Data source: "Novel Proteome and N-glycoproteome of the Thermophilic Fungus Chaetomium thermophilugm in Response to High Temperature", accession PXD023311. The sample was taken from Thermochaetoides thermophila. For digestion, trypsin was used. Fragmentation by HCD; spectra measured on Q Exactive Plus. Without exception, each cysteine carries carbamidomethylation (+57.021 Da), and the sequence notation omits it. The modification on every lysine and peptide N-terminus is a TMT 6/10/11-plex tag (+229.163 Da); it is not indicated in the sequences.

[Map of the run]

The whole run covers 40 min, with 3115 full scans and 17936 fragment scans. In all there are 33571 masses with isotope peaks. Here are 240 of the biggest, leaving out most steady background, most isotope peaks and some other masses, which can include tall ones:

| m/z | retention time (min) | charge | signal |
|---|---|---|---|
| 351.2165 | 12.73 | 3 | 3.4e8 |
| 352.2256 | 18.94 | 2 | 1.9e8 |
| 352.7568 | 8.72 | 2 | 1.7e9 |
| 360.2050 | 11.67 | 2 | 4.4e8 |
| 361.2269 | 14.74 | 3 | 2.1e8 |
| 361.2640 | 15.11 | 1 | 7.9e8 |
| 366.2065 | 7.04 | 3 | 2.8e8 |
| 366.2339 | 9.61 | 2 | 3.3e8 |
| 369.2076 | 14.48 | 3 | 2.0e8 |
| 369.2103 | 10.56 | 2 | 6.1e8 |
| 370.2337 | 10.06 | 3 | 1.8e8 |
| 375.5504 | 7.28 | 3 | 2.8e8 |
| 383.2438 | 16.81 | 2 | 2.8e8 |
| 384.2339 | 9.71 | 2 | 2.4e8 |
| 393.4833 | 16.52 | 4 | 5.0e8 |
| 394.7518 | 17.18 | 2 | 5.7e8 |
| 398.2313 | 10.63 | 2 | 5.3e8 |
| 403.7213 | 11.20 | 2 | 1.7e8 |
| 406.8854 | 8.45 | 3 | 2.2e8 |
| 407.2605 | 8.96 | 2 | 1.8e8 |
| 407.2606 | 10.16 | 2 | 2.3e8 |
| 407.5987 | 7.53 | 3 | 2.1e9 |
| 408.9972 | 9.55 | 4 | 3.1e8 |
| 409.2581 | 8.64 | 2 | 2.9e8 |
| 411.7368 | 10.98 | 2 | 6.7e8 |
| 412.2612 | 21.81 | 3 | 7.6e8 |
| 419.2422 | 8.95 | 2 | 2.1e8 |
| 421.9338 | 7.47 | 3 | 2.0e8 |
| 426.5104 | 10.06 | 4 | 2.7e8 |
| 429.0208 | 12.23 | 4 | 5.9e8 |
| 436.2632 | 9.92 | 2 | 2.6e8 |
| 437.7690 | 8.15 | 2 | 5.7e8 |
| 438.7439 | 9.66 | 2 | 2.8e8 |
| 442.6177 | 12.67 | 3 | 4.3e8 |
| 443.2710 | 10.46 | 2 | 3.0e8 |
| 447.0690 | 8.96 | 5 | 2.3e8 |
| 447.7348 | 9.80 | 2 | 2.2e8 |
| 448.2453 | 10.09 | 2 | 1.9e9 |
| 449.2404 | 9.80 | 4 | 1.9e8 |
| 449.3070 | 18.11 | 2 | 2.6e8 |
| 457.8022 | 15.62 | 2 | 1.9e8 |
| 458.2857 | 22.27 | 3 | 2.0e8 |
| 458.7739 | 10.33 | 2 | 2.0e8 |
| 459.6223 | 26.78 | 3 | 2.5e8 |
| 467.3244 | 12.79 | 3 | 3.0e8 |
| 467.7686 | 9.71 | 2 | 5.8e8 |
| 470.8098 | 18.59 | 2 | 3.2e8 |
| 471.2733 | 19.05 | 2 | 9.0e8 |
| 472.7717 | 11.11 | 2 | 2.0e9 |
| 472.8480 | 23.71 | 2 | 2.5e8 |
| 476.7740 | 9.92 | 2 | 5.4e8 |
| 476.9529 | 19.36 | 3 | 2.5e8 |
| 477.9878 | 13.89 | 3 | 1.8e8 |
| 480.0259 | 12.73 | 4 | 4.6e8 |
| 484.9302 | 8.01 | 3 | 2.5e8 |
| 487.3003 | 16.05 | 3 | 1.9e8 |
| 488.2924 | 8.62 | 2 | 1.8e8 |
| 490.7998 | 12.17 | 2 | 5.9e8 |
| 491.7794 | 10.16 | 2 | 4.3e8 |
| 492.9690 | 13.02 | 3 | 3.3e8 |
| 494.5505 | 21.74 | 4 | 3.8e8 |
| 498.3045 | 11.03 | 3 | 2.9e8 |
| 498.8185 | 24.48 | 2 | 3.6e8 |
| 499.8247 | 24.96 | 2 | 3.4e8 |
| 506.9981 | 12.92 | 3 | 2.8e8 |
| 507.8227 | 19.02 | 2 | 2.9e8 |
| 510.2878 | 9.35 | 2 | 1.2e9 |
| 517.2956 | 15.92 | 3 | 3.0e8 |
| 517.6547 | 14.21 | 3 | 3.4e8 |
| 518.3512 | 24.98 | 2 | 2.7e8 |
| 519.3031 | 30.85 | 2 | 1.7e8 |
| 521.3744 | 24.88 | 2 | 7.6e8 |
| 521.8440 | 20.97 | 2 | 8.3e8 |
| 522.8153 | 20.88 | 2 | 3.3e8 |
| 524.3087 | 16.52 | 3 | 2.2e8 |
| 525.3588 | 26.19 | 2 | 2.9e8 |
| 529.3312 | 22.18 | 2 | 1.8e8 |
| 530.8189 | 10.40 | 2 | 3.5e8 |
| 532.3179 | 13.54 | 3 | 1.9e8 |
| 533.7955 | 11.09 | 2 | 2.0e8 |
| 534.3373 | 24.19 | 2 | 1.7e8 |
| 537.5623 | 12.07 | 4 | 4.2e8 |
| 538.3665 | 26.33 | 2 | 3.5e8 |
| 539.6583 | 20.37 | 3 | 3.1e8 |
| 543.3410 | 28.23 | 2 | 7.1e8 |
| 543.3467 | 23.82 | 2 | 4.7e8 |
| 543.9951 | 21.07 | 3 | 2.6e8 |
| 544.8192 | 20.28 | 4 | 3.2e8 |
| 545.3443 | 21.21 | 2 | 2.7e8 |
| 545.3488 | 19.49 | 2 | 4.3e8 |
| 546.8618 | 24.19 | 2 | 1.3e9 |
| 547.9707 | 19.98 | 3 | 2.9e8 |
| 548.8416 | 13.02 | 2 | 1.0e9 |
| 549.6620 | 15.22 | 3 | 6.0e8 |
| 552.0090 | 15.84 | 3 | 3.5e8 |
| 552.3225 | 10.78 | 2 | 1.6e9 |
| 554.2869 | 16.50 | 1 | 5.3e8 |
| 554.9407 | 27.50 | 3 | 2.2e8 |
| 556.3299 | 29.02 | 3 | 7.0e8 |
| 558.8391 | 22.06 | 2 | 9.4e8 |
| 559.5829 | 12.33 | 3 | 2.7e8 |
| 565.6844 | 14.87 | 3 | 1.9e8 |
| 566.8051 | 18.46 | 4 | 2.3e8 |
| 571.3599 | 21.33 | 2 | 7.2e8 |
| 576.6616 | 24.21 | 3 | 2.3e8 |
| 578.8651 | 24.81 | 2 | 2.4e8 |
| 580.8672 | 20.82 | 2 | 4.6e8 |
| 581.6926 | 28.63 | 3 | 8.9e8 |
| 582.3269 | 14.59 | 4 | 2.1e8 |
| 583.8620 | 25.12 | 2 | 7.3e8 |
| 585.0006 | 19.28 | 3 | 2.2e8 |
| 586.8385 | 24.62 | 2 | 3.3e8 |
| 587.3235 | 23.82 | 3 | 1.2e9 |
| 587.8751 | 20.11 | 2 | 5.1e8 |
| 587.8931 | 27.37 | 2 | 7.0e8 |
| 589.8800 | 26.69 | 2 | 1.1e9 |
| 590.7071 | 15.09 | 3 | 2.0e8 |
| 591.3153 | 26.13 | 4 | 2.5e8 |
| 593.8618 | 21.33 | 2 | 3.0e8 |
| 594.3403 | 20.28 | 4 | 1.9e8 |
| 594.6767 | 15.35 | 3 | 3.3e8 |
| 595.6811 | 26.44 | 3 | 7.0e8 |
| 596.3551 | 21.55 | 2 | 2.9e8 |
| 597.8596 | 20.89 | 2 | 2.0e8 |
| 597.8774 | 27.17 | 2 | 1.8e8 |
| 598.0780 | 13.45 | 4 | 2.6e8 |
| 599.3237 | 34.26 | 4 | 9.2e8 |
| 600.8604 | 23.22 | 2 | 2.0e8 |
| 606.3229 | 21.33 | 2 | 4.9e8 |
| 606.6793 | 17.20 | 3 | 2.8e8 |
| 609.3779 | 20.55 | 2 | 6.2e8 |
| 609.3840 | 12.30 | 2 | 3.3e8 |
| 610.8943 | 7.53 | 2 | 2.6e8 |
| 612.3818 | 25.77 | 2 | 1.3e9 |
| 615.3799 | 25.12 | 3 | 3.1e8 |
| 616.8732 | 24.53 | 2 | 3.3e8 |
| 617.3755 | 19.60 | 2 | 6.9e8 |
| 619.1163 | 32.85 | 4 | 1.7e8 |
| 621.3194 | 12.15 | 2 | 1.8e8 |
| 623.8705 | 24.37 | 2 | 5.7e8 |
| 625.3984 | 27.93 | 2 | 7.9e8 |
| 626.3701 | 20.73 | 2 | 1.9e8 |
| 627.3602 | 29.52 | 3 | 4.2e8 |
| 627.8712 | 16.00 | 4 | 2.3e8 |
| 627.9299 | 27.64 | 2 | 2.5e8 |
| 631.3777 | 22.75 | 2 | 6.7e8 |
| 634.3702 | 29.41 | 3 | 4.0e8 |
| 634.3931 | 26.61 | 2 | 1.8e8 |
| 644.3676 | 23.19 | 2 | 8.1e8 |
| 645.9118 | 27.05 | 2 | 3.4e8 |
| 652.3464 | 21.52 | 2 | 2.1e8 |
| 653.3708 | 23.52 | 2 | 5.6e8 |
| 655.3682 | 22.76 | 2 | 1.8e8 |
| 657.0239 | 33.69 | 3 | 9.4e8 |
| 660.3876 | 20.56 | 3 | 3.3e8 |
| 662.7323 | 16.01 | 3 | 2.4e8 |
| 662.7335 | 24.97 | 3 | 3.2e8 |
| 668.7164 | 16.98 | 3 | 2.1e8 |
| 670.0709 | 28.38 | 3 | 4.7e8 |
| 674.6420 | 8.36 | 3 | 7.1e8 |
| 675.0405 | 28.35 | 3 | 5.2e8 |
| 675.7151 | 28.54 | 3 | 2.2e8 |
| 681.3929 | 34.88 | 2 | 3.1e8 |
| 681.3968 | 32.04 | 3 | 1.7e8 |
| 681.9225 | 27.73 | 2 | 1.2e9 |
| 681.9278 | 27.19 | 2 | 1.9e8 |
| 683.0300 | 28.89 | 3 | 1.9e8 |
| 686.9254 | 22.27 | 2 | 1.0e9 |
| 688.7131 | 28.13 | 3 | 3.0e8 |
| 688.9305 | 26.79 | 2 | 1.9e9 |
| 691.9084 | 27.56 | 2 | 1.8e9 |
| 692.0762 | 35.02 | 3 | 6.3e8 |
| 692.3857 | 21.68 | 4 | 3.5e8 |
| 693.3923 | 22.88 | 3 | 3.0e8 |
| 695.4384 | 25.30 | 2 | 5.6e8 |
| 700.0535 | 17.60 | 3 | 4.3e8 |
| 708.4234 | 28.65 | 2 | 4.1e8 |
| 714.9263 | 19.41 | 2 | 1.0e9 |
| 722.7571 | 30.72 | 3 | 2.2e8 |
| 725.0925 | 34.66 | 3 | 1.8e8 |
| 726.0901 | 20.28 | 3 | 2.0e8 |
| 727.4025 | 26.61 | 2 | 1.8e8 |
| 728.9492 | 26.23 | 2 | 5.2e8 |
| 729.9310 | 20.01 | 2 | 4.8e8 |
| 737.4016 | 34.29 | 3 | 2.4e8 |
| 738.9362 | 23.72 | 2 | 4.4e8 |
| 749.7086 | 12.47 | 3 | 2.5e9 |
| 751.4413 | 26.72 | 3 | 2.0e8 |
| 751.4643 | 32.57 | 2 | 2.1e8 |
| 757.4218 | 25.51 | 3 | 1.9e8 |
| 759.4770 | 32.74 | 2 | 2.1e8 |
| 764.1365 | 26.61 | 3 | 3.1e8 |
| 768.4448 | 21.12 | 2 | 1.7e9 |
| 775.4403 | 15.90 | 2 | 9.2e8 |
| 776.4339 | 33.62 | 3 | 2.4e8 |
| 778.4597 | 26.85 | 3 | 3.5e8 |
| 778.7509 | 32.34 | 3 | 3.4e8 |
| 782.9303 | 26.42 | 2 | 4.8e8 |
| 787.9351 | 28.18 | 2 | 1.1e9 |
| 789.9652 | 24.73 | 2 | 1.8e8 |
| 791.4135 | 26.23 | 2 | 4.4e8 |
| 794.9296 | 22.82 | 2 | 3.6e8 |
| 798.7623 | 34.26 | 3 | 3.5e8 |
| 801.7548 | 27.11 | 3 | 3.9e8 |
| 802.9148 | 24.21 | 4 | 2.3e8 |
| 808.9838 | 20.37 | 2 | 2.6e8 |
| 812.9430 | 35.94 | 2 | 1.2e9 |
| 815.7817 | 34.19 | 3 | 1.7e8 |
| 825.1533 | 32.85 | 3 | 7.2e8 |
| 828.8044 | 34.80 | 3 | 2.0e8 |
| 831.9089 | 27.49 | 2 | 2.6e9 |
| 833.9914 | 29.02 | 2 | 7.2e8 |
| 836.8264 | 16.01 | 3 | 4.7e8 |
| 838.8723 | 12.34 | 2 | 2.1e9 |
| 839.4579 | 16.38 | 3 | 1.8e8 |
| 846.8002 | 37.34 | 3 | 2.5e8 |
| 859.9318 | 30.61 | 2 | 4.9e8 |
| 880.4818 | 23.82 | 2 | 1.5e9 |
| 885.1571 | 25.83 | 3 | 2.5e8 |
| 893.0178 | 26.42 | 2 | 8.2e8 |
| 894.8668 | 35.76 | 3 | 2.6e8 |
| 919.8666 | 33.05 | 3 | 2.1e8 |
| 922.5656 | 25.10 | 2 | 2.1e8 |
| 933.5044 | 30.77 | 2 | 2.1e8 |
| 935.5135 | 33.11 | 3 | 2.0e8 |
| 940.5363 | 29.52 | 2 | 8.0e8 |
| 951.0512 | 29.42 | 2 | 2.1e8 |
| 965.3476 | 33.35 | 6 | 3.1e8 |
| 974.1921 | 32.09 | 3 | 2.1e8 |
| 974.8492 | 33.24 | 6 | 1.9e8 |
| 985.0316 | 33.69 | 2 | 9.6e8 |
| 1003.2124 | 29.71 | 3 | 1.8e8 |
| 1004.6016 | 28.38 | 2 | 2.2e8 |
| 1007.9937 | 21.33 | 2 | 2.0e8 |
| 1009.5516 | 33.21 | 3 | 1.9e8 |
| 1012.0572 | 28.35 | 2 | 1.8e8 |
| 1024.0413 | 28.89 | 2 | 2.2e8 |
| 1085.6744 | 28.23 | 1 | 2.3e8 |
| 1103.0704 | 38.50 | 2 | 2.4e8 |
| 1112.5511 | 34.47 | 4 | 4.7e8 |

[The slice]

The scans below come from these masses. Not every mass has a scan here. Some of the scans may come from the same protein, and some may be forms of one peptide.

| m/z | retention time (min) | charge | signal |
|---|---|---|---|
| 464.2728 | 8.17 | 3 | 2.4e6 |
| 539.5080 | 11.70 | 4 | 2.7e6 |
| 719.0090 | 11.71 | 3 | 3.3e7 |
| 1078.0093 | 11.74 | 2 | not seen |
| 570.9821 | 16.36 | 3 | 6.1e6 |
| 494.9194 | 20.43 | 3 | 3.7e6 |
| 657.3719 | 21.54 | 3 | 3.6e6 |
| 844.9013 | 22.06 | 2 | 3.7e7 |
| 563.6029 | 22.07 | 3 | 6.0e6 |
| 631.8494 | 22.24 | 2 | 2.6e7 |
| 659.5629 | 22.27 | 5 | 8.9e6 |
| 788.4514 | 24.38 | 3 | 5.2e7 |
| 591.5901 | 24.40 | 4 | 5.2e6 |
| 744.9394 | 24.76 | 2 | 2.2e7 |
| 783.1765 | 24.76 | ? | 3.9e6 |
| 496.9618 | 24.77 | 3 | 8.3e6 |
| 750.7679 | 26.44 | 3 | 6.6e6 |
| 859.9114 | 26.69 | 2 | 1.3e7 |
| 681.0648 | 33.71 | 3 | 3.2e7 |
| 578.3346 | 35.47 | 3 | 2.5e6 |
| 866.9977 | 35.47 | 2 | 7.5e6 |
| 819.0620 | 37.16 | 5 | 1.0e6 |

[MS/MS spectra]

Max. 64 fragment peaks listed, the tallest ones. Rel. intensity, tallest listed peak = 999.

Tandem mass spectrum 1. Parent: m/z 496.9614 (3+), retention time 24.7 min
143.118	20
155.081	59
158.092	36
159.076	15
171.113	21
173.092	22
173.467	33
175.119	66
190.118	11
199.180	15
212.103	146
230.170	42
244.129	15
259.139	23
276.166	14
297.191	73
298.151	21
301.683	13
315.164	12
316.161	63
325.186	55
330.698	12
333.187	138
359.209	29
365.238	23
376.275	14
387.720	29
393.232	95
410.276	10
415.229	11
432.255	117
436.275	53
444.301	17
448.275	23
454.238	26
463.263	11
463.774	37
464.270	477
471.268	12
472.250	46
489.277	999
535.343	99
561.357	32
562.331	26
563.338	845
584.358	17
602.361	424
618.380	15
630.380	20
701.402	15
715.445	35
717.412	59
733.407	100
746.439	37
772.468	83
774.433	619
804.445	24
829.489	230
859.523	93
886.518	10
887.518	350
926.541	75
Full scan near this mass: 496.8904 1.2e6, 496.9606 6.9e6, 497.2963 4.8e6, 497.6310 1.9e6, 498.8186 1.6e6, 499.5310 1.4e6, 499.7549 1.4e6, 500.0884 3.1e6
Peptide: YAVPGGLIGVGTR
Assignment confidence: 99%
Runners-up: none
Source protein: Eukaryotic translation initiation factor 2 subunit gamma (CTHT_0054370, G0SBQ1, Chaetomium thermophilum)
Ion assignments:
175.119 y1
276.166 y2
333.187 y3
432.255 y4
489.277 y5
602.361 y6
301.683 y6 2+
715.445 y7
772.468 y8
829.489 y9
926.541 y10
463.774 y10 2+
393.232 b1
464.270 b2
563.338 b3
717.412 b5
774.433 b6
887.518 b7
158.092 y1-NH3
259.139 y2-NH3
316.161 y3-NH3
415.229 y4-NH3
471.268 y5-H2O
472.250 y5-NH3
365.238 a1
436.275 a2
535.343 a3
746.439 a6
859.523 a7
143.118 internal AV-CO
155.081 internal PG
159.076 internal GT
171.113 internal AV
212.103 internal PGG
315.164 internal GVGT
325.186 internal AVPG
230.170 tag ion

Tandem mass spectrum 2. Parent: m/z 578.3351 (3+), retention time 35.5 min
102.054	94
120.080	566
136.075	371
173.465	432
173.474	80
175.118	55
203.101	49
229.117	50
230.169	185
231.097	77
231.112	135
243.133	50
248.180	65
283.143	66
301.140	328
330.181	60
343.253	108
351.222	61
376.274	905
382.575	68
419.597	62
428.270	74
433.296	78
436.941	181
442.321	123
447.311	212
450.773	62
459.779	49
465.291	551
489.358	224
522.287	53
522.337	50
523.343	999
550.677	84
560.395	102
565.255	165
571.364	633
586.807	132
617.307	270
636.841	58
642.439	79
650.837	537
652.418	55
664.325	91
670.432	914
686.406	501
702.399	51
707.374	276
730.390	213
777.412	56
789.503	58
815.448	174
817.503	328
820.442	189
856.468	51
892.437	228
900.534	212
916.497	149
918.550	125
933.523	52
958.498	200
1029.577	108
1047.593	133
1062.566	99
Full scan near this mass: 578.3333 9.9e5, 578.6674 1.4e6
Peptide: IVEVFTEYFK
Assignment confidence: 99%
Runners-up: none
Source protein: AP-1 complex subunit mu-1-like protein (CTHT_0050630, G0SD31, Chaetomium thermophilum)
Ion assignments:
376.274 y1
523.343 y2
686.406 y3
815.448 y4
916.497 y5
343.253 b1
442.321 b2
571.364 b3
670.432 b4
817.503 b5
918.550 b6
1047.593 b7
652.418 b4-H2O
900.534 b6-H2O
1029.577 b7-H2O
642.439 a4
789.503 a5
203.101 internal TE-CO
229.117 internal VE
231.097 internal TE
102.054 E immonium
120.080 F immonium
136.075 Y immonium
230.169 tag ion

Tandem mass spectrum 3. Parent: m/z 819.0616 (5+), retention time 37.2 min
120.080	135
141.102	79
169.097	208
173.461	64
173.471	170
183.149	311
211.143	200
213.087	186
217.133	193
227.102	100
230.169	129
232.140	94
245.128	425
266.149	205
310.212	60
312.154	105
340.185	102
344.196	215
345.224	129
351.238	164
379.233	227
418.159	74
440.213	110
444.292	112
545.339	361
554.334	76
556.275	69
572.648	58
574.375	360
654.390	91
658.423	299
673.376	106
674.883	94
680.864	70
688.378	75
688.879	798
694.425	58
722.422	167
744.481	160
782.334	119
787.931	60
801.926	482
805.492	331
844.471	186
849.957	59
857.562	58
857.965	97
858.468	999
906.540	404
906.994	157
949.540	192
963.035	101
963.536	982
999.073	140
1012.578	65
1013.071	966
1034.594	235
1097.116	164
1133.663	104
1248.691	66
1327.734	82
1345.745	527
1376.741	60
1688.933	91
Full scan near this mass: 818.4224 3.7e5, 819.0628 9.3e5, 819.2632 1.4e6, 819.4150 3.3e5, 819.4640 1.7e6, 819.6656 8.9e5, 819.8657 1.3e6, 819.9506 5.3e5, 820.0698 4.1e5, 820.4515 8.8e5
Peptide: ASSSSNQQKPELPLVPAPIPFVPDVQTFLTVIGR
Assignment confidence: 99%
Runners-up: none
Source protein: Small ribosomal subunit protein mS41 (CTHT_0061600, G0SFC9, Chaetomium thermophilum)
Ion assignments:
232.140 y2
345.224 y3
444.292 y4
545.339 y5
658.423 y6
805.492 y7
906.540 y8
1034.594 y9
1133.663 y10
1248.691 y11
1345.745 y12
673.376 y12 2+
1688.933 y15
1376.741 b9
688.879 b9 2+
801.926 b11 2+
858.468 b12 2+
906.994 b13 2+
963.536 b14 2+
1013.071 b15 2+
1097.116 b17 2+
1327.734 y12-H2O
787.931 y14-NH3 2+
849.957 b12-NH3 2+
141.102 internal PA-CO
169.097 internal PA
183.149 internal LP-CO
211.143 internal LP
213.087 internal PD
217.133 internal PF-CO
227.102 internal PE
245.128 internal PF
266.149 internal PAP
310.212 internal PLV
312.154 internal VPD
340.185 internal PEL
344.196 internal PFV
379.233 internal PAPI
440.213 internal PDVQ
554.334 internal PIPFV
556.275 internal PFVPD
120.080 F immonium
230.169 tag ion

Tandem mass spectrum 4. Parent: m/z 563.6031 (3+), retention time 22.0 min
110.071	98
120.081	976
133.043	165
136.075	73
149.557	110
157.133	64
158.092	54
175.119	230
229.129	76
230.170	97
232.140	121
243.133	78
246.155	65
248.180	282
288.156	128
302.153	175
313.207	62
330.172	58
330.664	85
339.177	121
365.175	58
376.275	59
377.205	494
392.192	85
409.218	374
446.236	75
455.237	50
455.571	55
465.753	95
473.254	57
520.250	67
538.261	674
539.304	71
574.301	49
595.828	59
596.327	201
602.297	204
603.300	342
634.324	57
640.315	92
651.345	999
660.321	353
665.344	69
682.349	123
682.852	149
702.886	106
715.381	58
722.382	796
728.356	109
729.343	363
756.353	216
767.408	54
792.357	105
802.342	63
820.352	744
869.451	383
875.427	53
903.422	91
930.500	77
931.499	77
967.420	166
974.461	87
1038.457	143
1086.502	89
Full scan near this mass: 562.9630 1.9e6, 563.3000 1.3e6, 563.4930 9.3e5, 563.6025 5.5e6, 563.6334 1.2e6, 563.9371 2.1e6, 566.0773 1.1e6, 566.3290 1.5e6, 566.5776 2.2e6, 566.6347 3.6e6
Peptide: M[Oxidation]PEGCFALEYAR
Assignment confidence: 99%
Runners-up: none
Source protein: C-8 sterol isomerase (CTHT_0062240, G0SE32, Chaetomium thermophilum)
Ion assignments:
175.119 y1
246.155 y2
409.218 y3
538.261 y4
651.345 y5
722.382 y6
869.451 y7
1086.502 y9
377.205 b1
603.300 b3
660.321 b4
820.352 b5
967.420 b6
1038.457 b7
158.092 y1-NH3
229.129 y2-NH3
392.192 y3-NH3
520.250 y4-H2O
634.324 y5-NH3
539.304 b3-CH4SO
596.327 b4-CH4SO
756.353 b5-CH4SO
802.342 b5-H2O
903.422 b6-CH4SO
974.461 b7-CH4SO
792.357 a5
243.133 internal LE
120.081 F immonium
133.043 C(cam) immonium
136.075 Y immonium
230.170 tag ion

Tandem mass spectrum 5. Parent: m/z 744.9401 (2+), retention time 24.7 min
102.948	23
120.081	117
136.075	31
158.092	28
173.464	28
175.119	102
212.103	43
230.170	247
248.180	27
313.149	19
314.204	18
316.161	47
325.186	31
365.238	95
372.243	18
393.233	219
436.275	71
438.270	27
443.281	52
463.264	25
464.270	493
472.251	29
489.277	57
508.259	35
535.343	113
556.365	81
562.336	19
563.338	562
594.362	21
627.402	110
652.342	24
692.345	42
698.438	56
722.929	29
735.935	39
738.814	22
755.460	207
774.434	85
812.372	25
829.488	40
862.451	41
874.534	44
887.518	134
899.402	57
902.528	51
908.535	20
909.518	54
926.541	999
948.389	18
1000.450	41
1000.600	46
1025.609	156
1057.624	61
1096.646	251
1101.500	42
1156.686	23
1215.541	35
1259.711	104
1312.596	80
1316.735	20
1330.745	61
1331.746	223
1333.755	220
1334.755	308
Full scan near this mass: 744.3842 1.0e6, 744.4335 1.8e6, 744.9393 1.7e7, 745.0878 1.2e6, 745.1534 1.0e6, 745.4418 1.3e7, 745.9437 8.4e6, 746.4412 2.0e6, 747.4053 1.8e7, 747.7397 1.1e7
The same neutral mass as scan 1, in a different charge state and at about the same time. Recurring here: that scan's b2, b3, b6, b7, y1, y5, y9 and y10.
Peptide: YAVPGGLIGVGTR
Assignment confidence: 99%
Runners-up: none
Source protein: Eukaryotic translation initiation factor 2 subunit gamma (CTHT_0054370, G0SBQ1, Chaetomium thermophilum)
Ion assignments:
175.119 y1
489.277 y5
829.488 y9
926.541 y10
1025.609 y11
1096.646 y12
393.233 b1
464.270 b2
563.338 b3
774.434 b6
887.518 b7
1000.600 b8
1057.624 b9
1156.686 b10
158.092 y1-NH3
316.161 y3-NH3
472.251 y5-NH3
908.535 y10-H2O
909.518 y10-NH3
365.238 a1
436.275 a2
535.343 a3
735.935 precursor-H2O 2+
212.103 internal PGG
325.186 internal AVPG
438.270 internal PGGLI
136.075 Y immonium
230.170 tag ion

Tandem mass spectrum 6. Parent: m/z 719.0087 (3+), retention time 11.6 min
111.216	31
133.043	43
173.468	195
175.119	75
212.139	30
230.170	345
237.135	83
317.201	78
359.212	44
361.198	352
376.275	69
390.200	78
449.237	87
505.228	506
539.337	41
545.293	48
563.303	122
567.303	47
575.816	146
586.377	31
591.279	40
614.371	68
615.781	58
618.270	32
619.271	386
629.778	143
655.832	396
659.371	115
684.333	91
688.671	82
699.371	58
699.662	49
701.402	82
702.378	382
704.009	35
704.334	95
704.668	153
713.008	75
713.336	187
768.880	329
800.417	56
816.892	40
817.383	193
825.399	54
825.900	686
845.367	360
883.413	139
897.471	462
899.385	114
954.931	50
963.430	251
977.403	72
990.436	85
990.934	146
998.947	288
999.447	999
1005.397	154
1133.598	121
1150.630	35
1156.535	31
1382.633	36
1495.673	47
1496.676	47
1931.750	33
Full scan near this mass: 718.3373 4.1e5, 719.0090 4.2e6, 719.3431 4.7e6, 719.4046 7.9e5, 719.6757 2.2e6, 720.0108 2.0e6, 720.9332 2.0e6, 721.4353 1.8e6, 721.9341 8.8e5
Peptide: CDNPECPRPTCYK
Assignment confidence: 99%
Runners-up: none
Source protein: Eukaryotic translation initiation factor 2 subunit gamma (CTHT_0054370, G0SBQ1, Chaetomium thermophilum)
Ion assignments:
376.275 y1
539.337 y2
699.371 y3
800.417 y4
897.471 y5
449.237 y5 2+
1150.630 y7
575.816 y7 2+
655.832 y8 2+
768.880 y10 2+
825.900 y11 2+
883.413 y12 2+
390.200 b1
505.228 b2
619.271 b3
845.367 b5
1005.397 b6
629.778 b8 2+
1133.598 y7-NH3
567.303 y7-NH3 2+
816.892 y11-H2O 2+
817.383 y11-NH3 2+
591.279 a3
977.403 a6
713.008 precursor-H2O 3+
713.336 precursor-NH3 3+
133.043 C(cam) immonium
230.170 tag ion

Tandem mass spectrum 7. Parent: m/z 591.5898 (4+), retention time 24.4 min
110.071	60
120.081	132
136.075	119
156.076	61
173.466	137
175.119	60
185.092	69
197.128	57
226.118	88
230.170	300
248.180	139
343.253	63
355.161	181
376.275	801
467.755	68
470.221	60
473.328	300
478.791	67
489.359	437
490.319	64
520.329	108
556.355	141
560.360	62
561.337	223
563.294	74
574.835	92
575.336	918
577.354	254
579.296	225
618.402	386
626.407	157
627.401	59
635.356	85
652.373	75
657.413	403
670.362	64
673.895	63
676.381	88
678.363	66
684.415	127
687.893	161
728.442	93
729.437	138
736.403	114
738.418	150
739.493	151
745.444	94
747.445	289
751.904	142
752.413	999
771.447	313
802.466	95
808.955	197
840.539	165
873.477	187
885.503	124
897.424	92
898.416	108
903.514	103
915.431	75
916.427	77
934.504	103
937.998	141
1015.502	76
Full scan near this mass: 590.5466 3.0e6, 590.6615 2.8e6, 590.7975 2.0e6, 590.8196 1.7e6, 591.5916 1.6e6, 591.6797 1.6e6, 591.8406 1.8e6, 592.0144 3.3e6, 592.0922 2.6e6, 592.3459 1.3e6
Peptide: SFDVNKPGAEIEELK
Assignment confidence: 99%
Runners-up: none
Source protein: Eukaryotic translation initiation factor 2 subunit gamma (CTHT_0054370, G0SBQ1, Chaetomium thermophilum)
Ion assignments:
376.275 y1
489.359 y2
618.402 y3
747.445 y4
579.296 b3
678.363 b4
575.336 b6 2+
652.373 b8 2+
687.893 b9 2+
752.413 b10 2+
808.955 b11 2+
873.477 b12 2+
937.998 b13 2+
729.437 y4-H2O
226.118 internal PGA
355.161 internal PGAE
120.081 F immonium
230.170 tag ion

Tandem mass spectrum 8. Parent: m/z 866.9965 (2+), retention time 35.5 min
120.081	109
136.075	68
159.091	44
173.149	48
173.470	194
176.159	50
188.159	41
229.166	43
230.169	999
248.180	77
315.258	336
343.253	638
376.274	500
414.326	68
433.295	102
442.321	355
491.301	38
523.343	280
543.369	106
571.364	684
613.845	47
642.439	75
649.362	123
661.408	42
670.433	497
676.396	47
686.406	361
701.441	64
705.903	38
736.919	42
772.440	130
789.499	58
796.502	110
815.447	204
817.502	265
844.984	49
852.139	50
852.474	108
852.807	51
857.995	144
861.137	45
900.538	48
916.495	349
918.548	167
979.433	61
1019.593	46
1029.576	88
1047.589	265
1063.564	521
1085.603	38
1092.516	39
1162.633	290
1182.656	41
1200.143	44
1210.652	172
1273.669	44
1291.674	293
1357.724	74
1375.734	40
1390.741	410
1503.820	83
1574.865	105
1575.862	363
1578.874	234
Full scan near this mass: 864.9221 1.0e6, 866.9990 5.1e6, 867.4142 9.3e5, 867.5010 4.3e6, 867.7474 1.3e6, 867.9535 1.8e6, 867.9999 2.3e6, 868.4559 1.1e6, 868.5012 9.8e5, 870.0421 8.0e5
The same neutral mass as scan 2, in a different charge state and at about the same time. The peaks in common include scan 2's b5, b6, b7, y1, y2, y3, y4 and y5.
Peptide: IVEVFTEYFK
Assignment confidence: 99%
Runners-up: none
Source protein: AP-1 complex subunit mu-1-like protein (CTHT_0050630, G0SD31, Chaetomium thermophilum)
Ion assignments:
376.274 y1
523.343 y2
686.406 y3
815.447 y4
916.495 y5
1063.564 y6
1162.633 y7
1291.674 y8
1390.741 y9
343.253 b1
442.321 b2
571.364 b3
670.433 b4
817.502 b5
918.548 b6
1047.589 b7
1210.652 b8
1357.724 b9
1273.669 y8-H2O
900.538 b6-H2O
1029.576 b7-H2O
315.258 a1
414.326 a2
543.369 a3
642.439 a4
1019.593 a7
1182.656 a8
857.995 precursor-H2O 2+
120.081 F immonium
136.075 Y immonium
230.169 tag ion

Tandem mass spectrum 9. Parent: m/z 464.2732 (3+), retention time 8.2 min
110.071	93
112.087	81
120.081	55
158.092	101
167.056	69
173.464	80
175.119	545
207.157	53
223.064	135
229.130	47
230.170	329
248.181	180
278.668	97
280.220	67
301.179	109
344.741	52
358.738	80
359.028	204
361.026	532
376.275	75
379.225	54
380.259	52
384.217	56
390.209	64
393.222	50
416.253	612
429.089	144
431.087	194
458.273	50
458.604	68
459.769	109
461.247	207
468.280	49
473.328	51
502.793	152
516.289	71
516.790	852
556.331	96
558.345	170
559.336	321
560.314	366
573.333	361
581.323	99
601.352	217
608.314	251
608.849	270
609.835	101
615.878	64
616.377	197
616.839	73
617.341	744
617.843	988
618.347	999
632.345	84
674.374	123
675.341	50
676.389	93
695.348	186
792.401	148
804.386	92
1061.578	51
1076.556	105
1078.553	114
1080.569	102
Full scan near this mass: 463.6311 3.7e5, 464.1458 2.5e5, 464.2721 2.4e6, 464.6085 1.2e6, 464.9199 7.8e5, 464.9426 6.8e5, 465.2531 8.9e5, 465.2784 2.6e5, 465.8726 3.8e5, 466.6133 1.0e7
Peptide: KEDSNLAR
Assignment confidence: 99%
Runners-up: none
Source protein: Protein kinase domain-containing protein (CTHT_0000080, G0RXR1, Chaetomium thermophilum)
Ion assignments:
175.119 y1
560.314 y5
675.341 y6
804.386 y7
358.738 b2 2+
416.253 b3 2+
459.769 b4 2+
516.790 b5 2+
573.333 b6 2+
608.849 b7 2+
158.092 y1-NH3
229.130 y2-NH3
458.273 precursor-H2O 3+
112.087 R-NH3 immonium
230.170 tag ion
458.604 precursor-H2O 3+ isotope

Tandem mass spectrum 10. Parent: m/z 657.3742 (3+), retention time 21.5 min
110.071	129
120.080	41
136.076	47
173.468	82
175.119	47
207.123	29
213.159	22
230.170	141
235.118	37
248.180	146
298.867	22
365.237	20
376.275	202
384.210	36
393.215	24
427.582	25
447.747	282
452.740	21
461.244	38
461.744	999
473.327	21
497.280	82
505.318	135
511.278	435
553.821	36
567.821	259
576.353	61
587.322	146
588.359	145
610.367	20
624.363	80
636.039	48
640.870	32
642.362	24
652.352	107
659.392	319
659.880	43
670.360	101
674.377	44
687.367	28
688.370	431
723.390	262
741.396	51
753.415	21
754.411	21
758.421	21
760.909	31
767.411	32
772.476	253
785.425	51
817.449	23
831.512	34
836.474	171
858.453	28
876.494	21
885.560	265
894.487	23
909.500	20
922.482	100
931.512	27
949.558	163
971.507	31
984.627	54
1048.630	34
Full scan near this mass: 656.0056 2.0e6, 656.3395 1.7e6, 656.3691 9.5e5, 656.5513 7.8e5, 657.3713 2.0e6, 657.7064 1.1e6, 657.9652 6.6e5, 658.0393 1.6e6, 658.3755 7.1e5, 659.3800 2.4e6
Peptide: IEDTPHVLLAM[Oxidation]EK
Assignment confidence: 99%
Runners-up: none
Source protein: Tryptophan synthase (CTHT_0000630, G0RYU7, Chaetomium thermophilum)
Ion assignments:
376.275 y1
505.318 y2
652.352 y3
723.390 y4
836.474 y5
949.558 y6
1048.630 y7
587.322 b3
688.370 b4
785.425 b5
922.482 b6
461.744 b6 2+
511.278 b7 2+
567.821 b8 2+
624.363 b9 2+
659.880 b10 2+
588.359 y3-CH4SO
659.392 y4-CH4SO
772.476 y5-CH4SO
885.560 y6-CH4SO
984.627 y7-CH4SO
741.396 y11-NH3 2+
670.360 b4-H2O
767.411 b5-H2O
452.740 b6-H2O 2+
894.487 a6
636.039 precursor-CH4SO 3+
207.123 internal PH-CO
213.159 internal VL
235.118 internal PH
110.071 H immonium
230.170 tag ion

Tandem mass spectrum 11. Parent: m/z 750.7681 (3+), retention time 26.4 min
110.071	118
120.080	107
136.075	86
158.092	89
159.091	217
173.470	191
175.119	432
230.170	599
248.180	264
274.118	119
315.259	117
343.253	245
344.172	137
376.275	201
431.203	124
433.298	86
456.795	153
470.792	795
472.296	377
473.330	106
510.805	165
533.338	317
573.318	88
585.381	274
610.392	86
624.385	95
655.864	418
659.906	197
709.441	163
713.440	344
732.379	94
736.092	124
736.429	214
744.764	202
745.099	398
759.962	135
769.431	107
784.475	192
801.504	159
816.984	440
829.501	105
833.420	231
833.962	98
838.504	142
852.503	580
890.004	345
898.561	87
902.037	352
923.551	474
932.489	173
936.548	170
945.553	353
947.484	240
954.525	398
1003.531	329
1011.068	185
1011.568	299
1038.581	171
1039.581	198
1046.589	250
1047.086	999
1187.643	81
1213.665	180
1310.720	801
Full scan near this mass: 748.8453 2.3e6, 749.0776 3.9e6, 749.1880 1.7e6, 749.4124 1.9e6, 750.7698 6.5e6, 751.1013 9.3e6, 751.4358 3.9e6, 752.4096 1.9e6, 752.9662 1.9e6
Peptide: LEIQARPPIAVTNAVSWR
Assignment confidence: 99%
Runners-up: none
Source protein: AP-1 complex subunit mu-1-like protein (CTHT_0050630, G0SD31, Chaetomium thermophilum)
Ion assignments:
175.119 y1
732.379 y6
833.420 y7
932.489 y8
1003.531 y9
1213.665 y11
1310.720 y12
655.864 y12 2+
769.431 y14 2+
890.004 y16 2+
954.525 y17 2+
343.253 b1
472.296 b2
585.381 b3
713.440 b4
784.475 b5
470.792 b6 2+
624.385 b9 2+
659.906 b10 2+
709.441 b11 2+
759.962 b12 2+
816.984 b13 2+
852.503 b14 2+
902.037 b15 2+
945.553 b16 2+
158.092 y1-NH3
344.172 y2-NH3
431.203 y3-NH3
923.551 b6-NH3
510.805 b7-NH3 2+
936.548 b16-H2O 2+
315.259 a1
744.764 precursor-H2O 3+
745.099 precursor-NH3 3+
274.118 internal SW
159.091 W immonium
230.170 tag ion

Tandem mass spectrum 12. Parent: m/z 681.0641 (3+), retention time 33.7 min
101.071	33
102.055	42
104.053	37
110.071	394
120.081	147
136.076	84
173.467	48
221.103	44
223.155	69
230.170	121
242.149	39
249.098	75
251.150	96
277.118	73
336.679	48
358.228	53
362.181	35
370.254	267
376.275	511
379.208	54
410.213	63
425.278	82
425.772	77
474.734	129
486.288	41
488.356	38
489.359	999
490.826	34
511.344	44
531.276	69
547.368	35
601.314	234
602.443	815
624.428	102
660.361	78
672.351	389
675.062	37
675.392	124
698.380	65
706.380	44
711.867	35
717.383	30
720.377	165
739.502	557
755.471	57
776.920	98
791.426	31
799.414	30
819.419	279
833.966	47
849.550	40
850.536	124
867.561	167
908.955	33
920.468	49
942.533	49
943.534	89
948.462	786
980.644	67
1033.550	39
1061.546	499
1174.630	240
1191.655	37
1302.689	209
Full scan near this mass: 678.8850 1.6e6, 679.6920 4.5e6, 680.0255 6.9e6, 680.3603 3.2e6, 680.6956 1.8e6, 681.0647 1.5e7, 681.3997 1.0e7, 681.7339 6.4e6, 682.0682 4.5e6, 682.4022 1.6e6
Peptide: QQDAFELLQHLIK
Assignment confidence: 99%
Runners-up: none
Source protein: Ubiquitin carboxyl-terminal hydrolase (CTHT_0047410, G0S9W4, Chaetomium thermophilum)
Ion assignments:
376.275 y1
489.359 y2
602.443 y3
739.502 y4
370.254 y4 2+
867.561 y5
980.644 y6
490.826 y6 2+
547.368 y7 2+
358.228 b1
486.288 b2
601.314 b3
672.351 b4
819.419 b5
948.462 b6
1061.546 b7
1174.630 b8
1302.689 b9
720.377 b10 2+
776.920 b11 2+
850.536 y5-NH3
425.772 y5-NH3 2+
833.966 y12-NH3 2+
711.867 b10-NH3 2+
791.426 a5
920.468 a6
1033.550 a7
675.062 precursor-H2O 3+
675.392 precursor-NH3 3+
223.155 internal HL-CO
242.149 internal LQ
251.150 internal HL
277.118 internal FE
379.208 internal LQH
101.071 Q immonium
102.055 E immonium
110.071 H immonium
120.081 F immonium
230.170 tag ion

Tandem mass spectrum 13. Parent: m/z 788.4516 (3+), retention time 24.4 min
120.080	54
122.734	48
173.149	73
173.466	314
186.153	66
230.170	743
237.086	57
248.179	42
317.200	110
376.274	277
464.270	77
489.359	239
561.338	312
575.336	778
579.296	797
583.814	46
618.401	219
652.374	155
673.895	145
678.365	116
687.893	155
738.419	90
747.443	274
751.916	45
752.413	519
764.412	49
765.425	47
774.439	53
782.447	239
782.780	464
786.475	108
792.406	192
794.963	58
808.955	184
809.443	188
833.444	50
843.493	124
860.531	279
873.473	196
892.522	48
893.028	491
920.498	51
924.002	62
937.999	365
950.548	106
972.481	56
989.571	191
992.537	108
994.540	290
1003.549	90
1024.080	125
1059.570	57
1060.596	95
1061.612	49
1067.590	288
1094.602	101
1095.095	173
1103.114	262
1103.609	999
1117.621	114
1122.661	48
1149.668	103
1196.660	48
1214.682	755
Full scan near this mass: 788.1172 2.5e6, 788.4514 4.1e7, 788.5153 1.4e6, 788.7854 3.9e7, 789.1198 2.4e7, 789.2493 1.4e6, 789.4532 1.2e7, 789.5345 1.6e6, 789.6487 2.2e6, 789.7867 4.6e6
Same neutral mass as scan 7, at another charge and at about the same time. The peaks in common include that scan's b10 2+, b11 2+, b12 2+, b13 2+, y1, y2, y3 and y4.
Peptide: SFDVNKPGAEIEELK
Assignment confidence: 99%
Runners-up: none
Source protein: Eukaryotic translation initiation factor 2 subunit gamma (CTHT_0054370, G0SBQ1, Chaetomium thermophilum)
Ion assignments:
376.274 y1
489.359 y2
618.401 y3
747.443 y4
860.531 y5
989.571 y6
1117.621 y8
1214.682 y9
786.475 y10 2+
843.493 y11 2+
893.028 y12 2+
950.548 y13 2+
1024.080 y14 2+
317.200 b1
464.270 b2
579.296 b3
678.365 b4
792.406 b5
1149.668 b6
575.336 b6 2+
652.374 b8 2+
687.893 b9 2+
752.413 b10 2+
808.955 b11 2+
873.473 b12 2+
937.999 b13 2+
994.540 b14 2+
1196.660 y9-H2O
764.412 a5
782.447 precursor-H2O 3+
782.780 precursor-NH3 3+
120.080 F immonium
230.170 tag ion

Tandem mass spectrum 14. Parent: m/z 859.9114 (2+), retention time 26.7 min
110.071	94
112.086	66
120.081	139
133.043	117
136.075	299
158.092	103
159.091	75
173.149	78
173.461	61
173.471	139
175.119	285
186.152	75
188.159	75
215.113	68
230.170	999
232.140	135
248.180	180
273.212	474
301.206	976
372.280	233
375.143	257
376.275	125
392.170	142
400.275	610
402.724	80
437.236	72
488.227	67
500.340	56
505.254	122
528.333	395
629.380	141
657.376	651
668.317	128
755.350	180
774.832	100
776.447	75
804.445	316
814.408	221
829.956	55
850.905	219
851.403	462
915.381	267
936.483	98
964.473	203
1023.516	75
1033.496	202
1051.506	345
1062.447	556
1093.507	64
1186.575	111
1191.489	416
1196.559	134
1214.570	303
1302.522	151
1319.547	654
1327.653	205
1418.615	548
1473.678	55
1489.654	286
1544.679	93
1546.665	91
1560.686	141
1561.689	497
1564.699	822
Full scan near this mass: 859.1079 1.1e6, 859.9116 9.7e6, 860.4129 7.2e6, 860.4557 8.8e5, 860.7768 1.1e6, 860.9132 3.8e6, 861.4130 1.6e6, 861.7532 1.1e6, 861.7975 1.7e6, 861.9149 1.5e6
Peptide: AVQEFCSYLCGR
Assignment confidence: 99%
Runners-up: none
Source protein: Tryptophan synthase (CTHT_0000630, G0RYU7, Chaetomium thermophilum)
Ion assignments:
175.119 y1
232.140 y2
392.170 y3
505.254 y4
668.317 y5
755.350 y6
915.381 y7
1062.447 y8
1191.489 y9
1319.547 y10
1418.615 y11
301.206 b1
400.275 b2
528.333 b3
657.376 b4
804.445 b5
964.473 b6
1051.506 b7
1214.570 b8
1327.653 b9
158.092 y1-NH3
215.113 y2-NH3
375.143 y3-NH3
488.227 y4-NH3
1302.522 y10-NH3
1033.496 b7-H2O
1196.559 b8-H2O
273.212 a1
372.280 a2
500.340 a3
629.380 a4
776.447 a5
936.483 a6
1023.516 a7
1186.575 a8
850.905 precursor-H2O 2+
851.403 precursor-NH3 2+
112.086 R-NH3 immonium
120.081 F immonium
133.043 C(cam) immonium
136.075 Y immonium
230.170 tag ion

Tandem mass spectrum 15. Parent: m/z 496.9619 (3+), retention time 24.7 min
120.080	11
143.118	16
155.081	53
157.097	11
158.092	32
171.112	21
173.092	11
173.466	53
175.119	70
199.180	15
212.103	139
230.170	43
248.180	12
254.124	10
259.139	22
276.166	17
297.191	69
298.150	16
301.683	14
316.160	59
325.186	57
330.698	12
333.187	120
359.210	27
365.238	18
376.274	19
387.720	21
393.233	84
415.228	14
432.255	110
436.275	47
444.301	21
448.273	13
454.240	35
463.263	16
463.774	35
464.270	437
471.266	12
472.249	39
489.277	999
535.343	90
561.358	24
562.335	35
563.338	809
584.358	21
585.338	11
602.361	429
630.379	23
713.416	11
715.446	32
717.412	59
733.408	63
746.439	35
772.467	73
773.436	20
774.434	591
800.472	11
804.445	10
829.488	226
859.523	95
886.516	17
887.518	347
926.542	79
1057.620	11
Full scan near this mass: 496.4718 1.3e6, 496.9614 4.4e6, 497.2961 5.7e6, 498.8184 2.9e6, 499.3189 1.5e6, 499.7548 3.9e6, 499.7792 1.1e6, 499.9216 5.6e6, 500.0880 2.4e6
Same precursor as scan 1 and at about the same time. Recurring here: scan 1's y5, y6, y6 2+, y7, y8, y9, y10 and y10 2+.
Peptide: YAVPGGLIGVGTR
Assignment confidence: 99%
Runners-up: none
Source protein: Eukaryotic translation initiation factor 2 subunit gamma (CTHT_0054370, G0SBQ1, Chaetomium thermophilum)
Ion assignments:
175.119 y1
276.166 y2
333.187 y3
432.255 y4
489.277 y5
602.361 y6
301.683 y6 2+
715.446 y7
772.467 y8
829.488 y9
926.542 y10
463.774 y10 2+
393.233 b1
464.270 b2
563.338 b3
717.412 b5
774.434 b6
887.518 b7
1057.620 b9
158.092 y1-NH3
259.139 y2-NH3
316.160 y3-NH3
415.228 y4-NH3
471.266 y5-H2O
472.249 y5-NH3
585.338 y6-NH3
365.238 a1
436.275 a2
535.343 a3
746.439 a6
859.523 a7
143.118 internal AV-CO
155.081 internal PG
157.097 internal GV
171.112 internal AV
212.103 internal PGG
325.186 internal AVPG
230.170 tag ion

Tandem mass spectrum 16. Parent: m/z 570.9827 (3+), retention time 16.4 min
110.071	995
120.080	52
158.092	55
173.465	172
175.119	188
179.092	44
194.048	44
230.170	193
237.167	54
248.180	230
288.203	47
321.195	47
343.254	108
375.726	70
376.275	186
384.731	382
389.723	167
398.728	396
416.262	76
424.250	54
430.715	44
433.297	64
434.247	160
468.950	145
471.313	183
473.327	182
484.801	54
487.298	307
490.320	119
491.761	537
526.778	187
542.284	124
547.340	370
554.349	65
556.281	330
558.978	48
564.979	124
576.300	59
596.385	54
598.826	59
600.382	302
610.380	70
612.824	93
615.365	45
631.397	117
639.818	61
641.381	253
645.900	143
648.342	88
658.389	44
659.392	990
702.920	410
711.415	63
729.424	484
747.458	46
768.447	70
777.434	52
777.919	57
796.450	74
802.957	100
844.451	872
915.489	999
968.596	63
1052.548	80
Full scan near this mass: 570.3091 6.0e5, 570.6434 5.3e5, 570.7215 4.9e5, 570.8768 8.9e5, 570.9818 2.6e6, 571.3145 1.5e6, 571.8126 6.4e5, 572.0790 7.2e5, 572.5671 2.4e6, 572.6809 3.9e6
Peptide: LQTSHADEIAQLR
Assignment confidence: 99%
Runners-up: none
Source protein: GRIP domain-containing protein (CTHT_0013580, G0S1H1, Chaetomium thermophilum)
Ion assignments:
175.119 y1
288.203 y2
416.262 y3
487.298 y4
600.382 y5
729.424 y6
844.451 y7
915.489 y8
1052.548 y9
526.778 y9 2+
343.254 b1
471.313 b2
659.392 b4
796.450 b5
398.728 b5 2+
434.247 b6 2+
491.761 b7 2+
556.281 b8 2+
612.824 b9 2+
648.342 b10 2+
158.092 y1-NH3
711.415 y6-H2O
554.349 b3-H2O
641.381 b4-H2O
389.723 b5-H2O 2+
631.397 a4
564.979 precursor-H2O 3+
110.071 H immonium
230.170 tag ion

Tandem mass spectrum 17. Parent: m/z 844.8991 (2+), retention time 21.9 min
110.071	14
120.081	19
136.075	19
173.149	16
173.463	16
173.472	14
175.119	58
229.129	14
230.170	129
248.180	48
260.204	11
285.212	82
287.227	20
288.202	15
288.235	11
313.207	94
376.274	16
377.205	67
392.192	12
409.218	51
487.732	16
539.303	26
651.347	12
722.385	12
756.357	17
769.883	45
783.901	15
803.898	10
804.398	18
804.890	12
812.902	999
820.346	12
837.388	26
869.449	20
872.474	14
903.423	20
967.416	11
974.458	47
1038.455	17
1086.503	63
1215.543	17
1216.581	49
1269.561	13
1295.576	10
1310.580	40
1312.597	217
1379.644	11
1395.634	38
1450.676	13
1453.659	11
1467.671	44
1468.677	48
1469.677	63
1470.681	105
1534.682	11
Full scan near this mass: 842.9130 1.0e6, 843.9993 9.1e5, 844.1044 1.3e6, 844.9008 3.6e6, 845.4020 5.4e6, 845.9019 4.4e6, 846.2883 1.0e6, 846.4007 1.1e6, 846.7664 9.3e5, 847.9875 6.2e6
The same neutral mass as scan 4, at another charge and at about the same time. The peaks in common include that scan's b6, b7, y1, y3, y5, y6, y7 and y9.
Peptide: M[Oxidation]PEGCFALEYAR
Assignment confidence: 99%
Runners-up: none
Source protein: C-8 sterol isomerase (CTHT_0062240, G0SE32, Chaetomium thermophilum)
Ion assignments:
175.119 y1
409.218 y3
651.347 y5
722.385 y6
869.449 y7
1086.503 y9
1215.543 y10
1312.597 y11
377.205 b1
820.346 b5
967.416 b6
1038.455 b7
229.129 y2-NH3
392.192 y3-NH3
1295.576 y11-NH3
539.303 b3-CH4SO
756.357 b5-CH4SO
903.423 b6-CH4SO
974.458 b7-CH4SO
1216.581 b9-CH4SO
1379.644 b10-CH4SO
1450.676 b11-CH4SO
812.902 precursor-CH4SO 2+
120.081 F immonium
136.075 Y immonium
230.170 tag ion

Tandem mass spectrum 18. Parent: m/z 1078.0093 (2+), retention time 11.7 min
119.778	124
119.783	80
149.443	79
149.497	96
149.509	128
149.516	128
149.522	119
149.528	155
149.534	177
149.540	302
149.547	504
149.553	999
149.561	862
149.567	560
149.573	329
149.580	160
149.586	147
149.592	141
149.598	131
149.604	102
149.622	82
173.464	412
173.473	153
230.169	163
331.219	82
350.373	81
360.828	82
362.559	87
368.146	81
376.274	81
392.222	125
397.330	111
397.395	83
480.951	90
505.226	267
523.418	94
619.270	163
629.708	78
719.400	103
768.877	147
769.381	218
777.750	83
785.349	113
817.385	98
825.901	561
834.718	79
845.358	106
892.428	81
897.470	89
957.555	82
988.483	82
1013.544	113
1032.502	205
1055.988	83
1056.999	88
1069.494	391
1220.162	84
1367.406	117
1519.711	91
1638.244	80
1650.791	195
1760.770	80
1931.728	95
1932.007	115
Same neutral mass as scan 6, at another charge and at about the same time. Recurring here: scan 6's b2, b3, b5, y1, y5, y10 2+ and y11 2+.
Peptide: CDNPECPRPTCYK
Assignment confidence: 90%
Runners-up: none
Source protein: Eukaryotic translation initiation factor 2 subunit gamma (CTHT_0054370, G0SBQ1, Chaetomium thermophilum)
Ion assignments:
376.274 y1
897.470 y5
768.877 y10 2+
1650.791 y11
825.901 y11 2+
505.226 b2
619.270 b3
845.358 b5
1519.711 y10-NH3
817.385 y11-NH3 2+
1069.494 precursor-NH3 2+
230.169 tag ion
769.381 y10 2+ isotope

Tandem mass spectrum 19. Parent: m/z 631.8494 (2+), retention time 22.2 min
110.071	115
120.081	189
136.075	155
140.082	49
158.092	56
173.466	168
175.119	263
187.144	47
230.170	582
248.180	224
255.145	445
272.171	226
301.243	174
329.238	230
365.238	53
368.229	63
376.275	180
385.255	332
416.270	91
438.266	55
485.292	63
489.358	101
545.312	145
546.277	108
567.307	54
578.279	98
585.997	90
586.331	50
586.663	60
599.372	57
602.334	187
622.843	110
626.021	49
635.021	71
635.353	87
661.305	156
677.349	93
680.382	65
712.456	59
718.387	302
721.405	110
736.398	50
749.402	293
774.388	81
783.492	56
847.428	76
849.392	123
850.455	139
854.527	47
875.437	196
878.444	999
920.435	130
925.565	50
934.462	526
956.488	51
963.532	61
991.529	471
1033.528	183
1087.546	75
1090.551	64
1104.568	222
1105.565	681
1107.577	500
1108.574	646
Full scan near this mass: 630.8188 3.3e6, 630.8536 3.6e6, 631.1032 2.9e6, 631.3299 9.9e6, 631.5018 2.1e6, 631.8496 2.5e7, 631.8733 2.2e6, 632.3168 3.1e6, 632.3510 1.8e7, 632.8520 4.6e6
Peptide: VSEGFELPR
Assignment confidence: 99%
Runners-up: none
Source protein: Putative FMN binding protein (CTHT_0022230, G0S418, Chaetomium thermophilum)
Ion assignments:
175.119 y1
272.171 y2
385.255 y3
718.387 y6
847.428 y7
934.462 y8
329.238 b1
416.270 b2
545.312 b3
602.334 b4
749.402 b5
878.444 b6
991.529 b7
158.092 y1-NH3
255.145 y2-NH3
368.229 y3-NH3
301.243 a1
721.405 a5
850.455 a6
963.532 a7
622.843 precursor-H2O 2+
120.081 F immonium
230.170 tag ion

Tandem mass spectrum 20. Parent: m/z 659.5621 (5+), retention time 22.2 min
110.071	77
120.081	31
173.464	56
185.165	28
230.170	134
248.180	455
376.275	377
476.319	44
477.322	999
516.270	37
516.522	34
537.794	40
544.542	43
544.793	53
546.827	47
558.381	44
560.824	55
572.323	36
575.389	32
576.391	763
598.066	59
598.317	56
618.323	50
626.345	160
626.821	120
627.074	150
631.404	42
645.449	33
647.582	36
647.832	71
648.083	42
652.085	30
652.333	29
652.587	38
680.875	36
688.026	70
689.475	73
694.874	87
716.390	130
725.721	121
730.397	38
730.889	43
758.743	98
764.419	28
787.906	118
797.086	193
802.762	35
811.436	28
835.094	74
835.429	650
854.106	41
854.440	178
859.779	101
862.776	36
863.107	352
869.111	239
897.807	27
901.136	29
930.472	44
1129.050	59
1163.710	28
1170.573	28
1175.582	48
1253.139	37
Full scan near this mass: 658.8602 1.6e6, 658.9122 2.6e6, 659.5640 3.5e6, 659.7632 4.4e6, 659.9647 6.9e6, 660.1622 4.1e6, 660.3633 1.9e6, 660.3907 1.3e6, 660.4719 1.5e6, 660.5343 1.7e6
Peptide: none found

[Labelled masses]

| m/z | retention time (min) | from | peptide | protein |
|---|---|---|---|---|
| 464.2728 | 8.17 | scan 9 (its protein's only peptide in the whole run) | KEDSNLAR | Protein kinase domain-containing protein (G0RXR1) (rests on one peptide) |
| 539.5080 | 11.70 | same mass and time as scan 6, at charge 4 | CDNPECPRPTCYK | Eukaryotic translation initiation factor 2 subunit gamma (G0SBQ1) |
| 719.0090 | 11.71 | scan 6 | CDNPECPRPTCYK | Eukaryotic translation initiation factor 2 subunit gamma (G0SBQ1) |
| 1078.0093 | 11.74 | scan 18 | CDNPECPRPTCYK | Eukaryotic translation initiation factor 2 subunit gamma (G0SBQ1) |
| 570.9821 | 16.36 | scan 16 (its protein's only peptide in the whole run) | LQTSHADEIAQLR | GRIP domain-containing protein (G0S1H1) (rests on one peptide) |
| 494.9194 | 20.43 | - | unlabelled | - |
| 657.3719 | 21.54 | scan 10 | IEDTPHVLLAM[Oxidation]EK | Tryptophan synthase (G0RYU7) |
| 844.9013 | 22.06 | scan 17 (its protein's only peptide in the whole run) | M[Oxidation]PEGCFALEYAR | C-8 sterol isomerase (G0SE32) (rests on one peptide) |
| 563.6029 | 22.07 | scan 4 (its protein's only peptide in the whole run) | M[Oxidation]PEGCFALEYAR | C-8 sterol isomerase (G0SE32) (rests on one peptide) |
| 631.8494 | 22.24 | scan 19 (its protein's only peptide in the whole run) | VSEGFELPR | Putative FMN binding protein (G0S418) (rests on one peptide) |
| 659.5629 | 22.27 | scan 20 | unlabelled | - |
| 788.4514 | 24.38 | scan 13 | SFDVNKPGAEIEELK | Eukaryotic translation initiation factor 2 subunit gamma (G0SBQ1) |
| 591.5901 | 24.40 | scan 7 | SFDVNKPGAEIEELK | Eukaryotic translation initiation factor 2 subunit gamma (G0SBQ1) |
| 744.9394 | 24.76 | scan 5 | YAVPGGLIGVGTR | Eukaryotic translation initiation factor 2 subunit gamma (G0SBQ1) |
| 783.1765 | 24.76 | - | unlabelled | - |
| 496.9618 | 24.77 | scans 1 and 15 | YAVPGGLIGVGTR | Eukaryotic translation initiation factor 2 subunit gamma (G0SBQ1) |
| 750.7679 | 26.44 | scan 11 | LEIQARPPIAVTNAVSWR | AP-1 complex subunit mu-1-like protein (G0SD31) |
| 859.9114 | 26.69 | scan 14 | AVQEFCSYLCGR | Tryptophan synthase (G0RYU7) |
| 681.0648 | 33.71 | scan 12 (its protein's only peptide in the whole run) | QQDAFELLQHLIK | Ubiquitin carboxyl-terminal hydrolase (G0S9W4) (rests on one peptide) |
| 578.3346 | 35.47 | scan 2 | IVEVFTEYFK | AP-1 complex subunit mu-1-like protein (G0SD31) |
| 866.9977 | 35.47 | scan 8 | IVEVFTEYFK | AP-1 complex subunit mu-1-like protein (G0SD31) |
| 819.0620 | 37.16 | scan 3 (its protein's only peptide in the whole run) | ASSSSNQQKPELPLVPAPIPFVPDVQTFLTVIGR | Small ribosomal subunit protein mS41 (G0SFC9) (rests on one peptide) |

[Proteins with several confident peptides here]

- Scans 1, 5, 6, 7, 13, 15 and 18: 3 peptides of Eukaryotic translation initiation factor 2 subunit gamma (CTHT_0054370, G0SBQ1, Chaetomium thermophilum). These scans cover residues 136-148, 306-320 and 375-387 of its 513 residues.
- Scans 2, 8 and 11: 2 peptides of AP-1 complex subunit mu-1-like protein (CTHT_0050630, G0SD31, Chaetomium thermophilum). These scans cover residues 87-96 and 142-159 of its 434 residues.
- Scans 10 and 14: 2 peptides of Tryptophan synthase (CTHT_0000630, G0RYU7, Chaetomium thermophilum). These scans cover residues 30-42 and 252-263 of its 704 residues.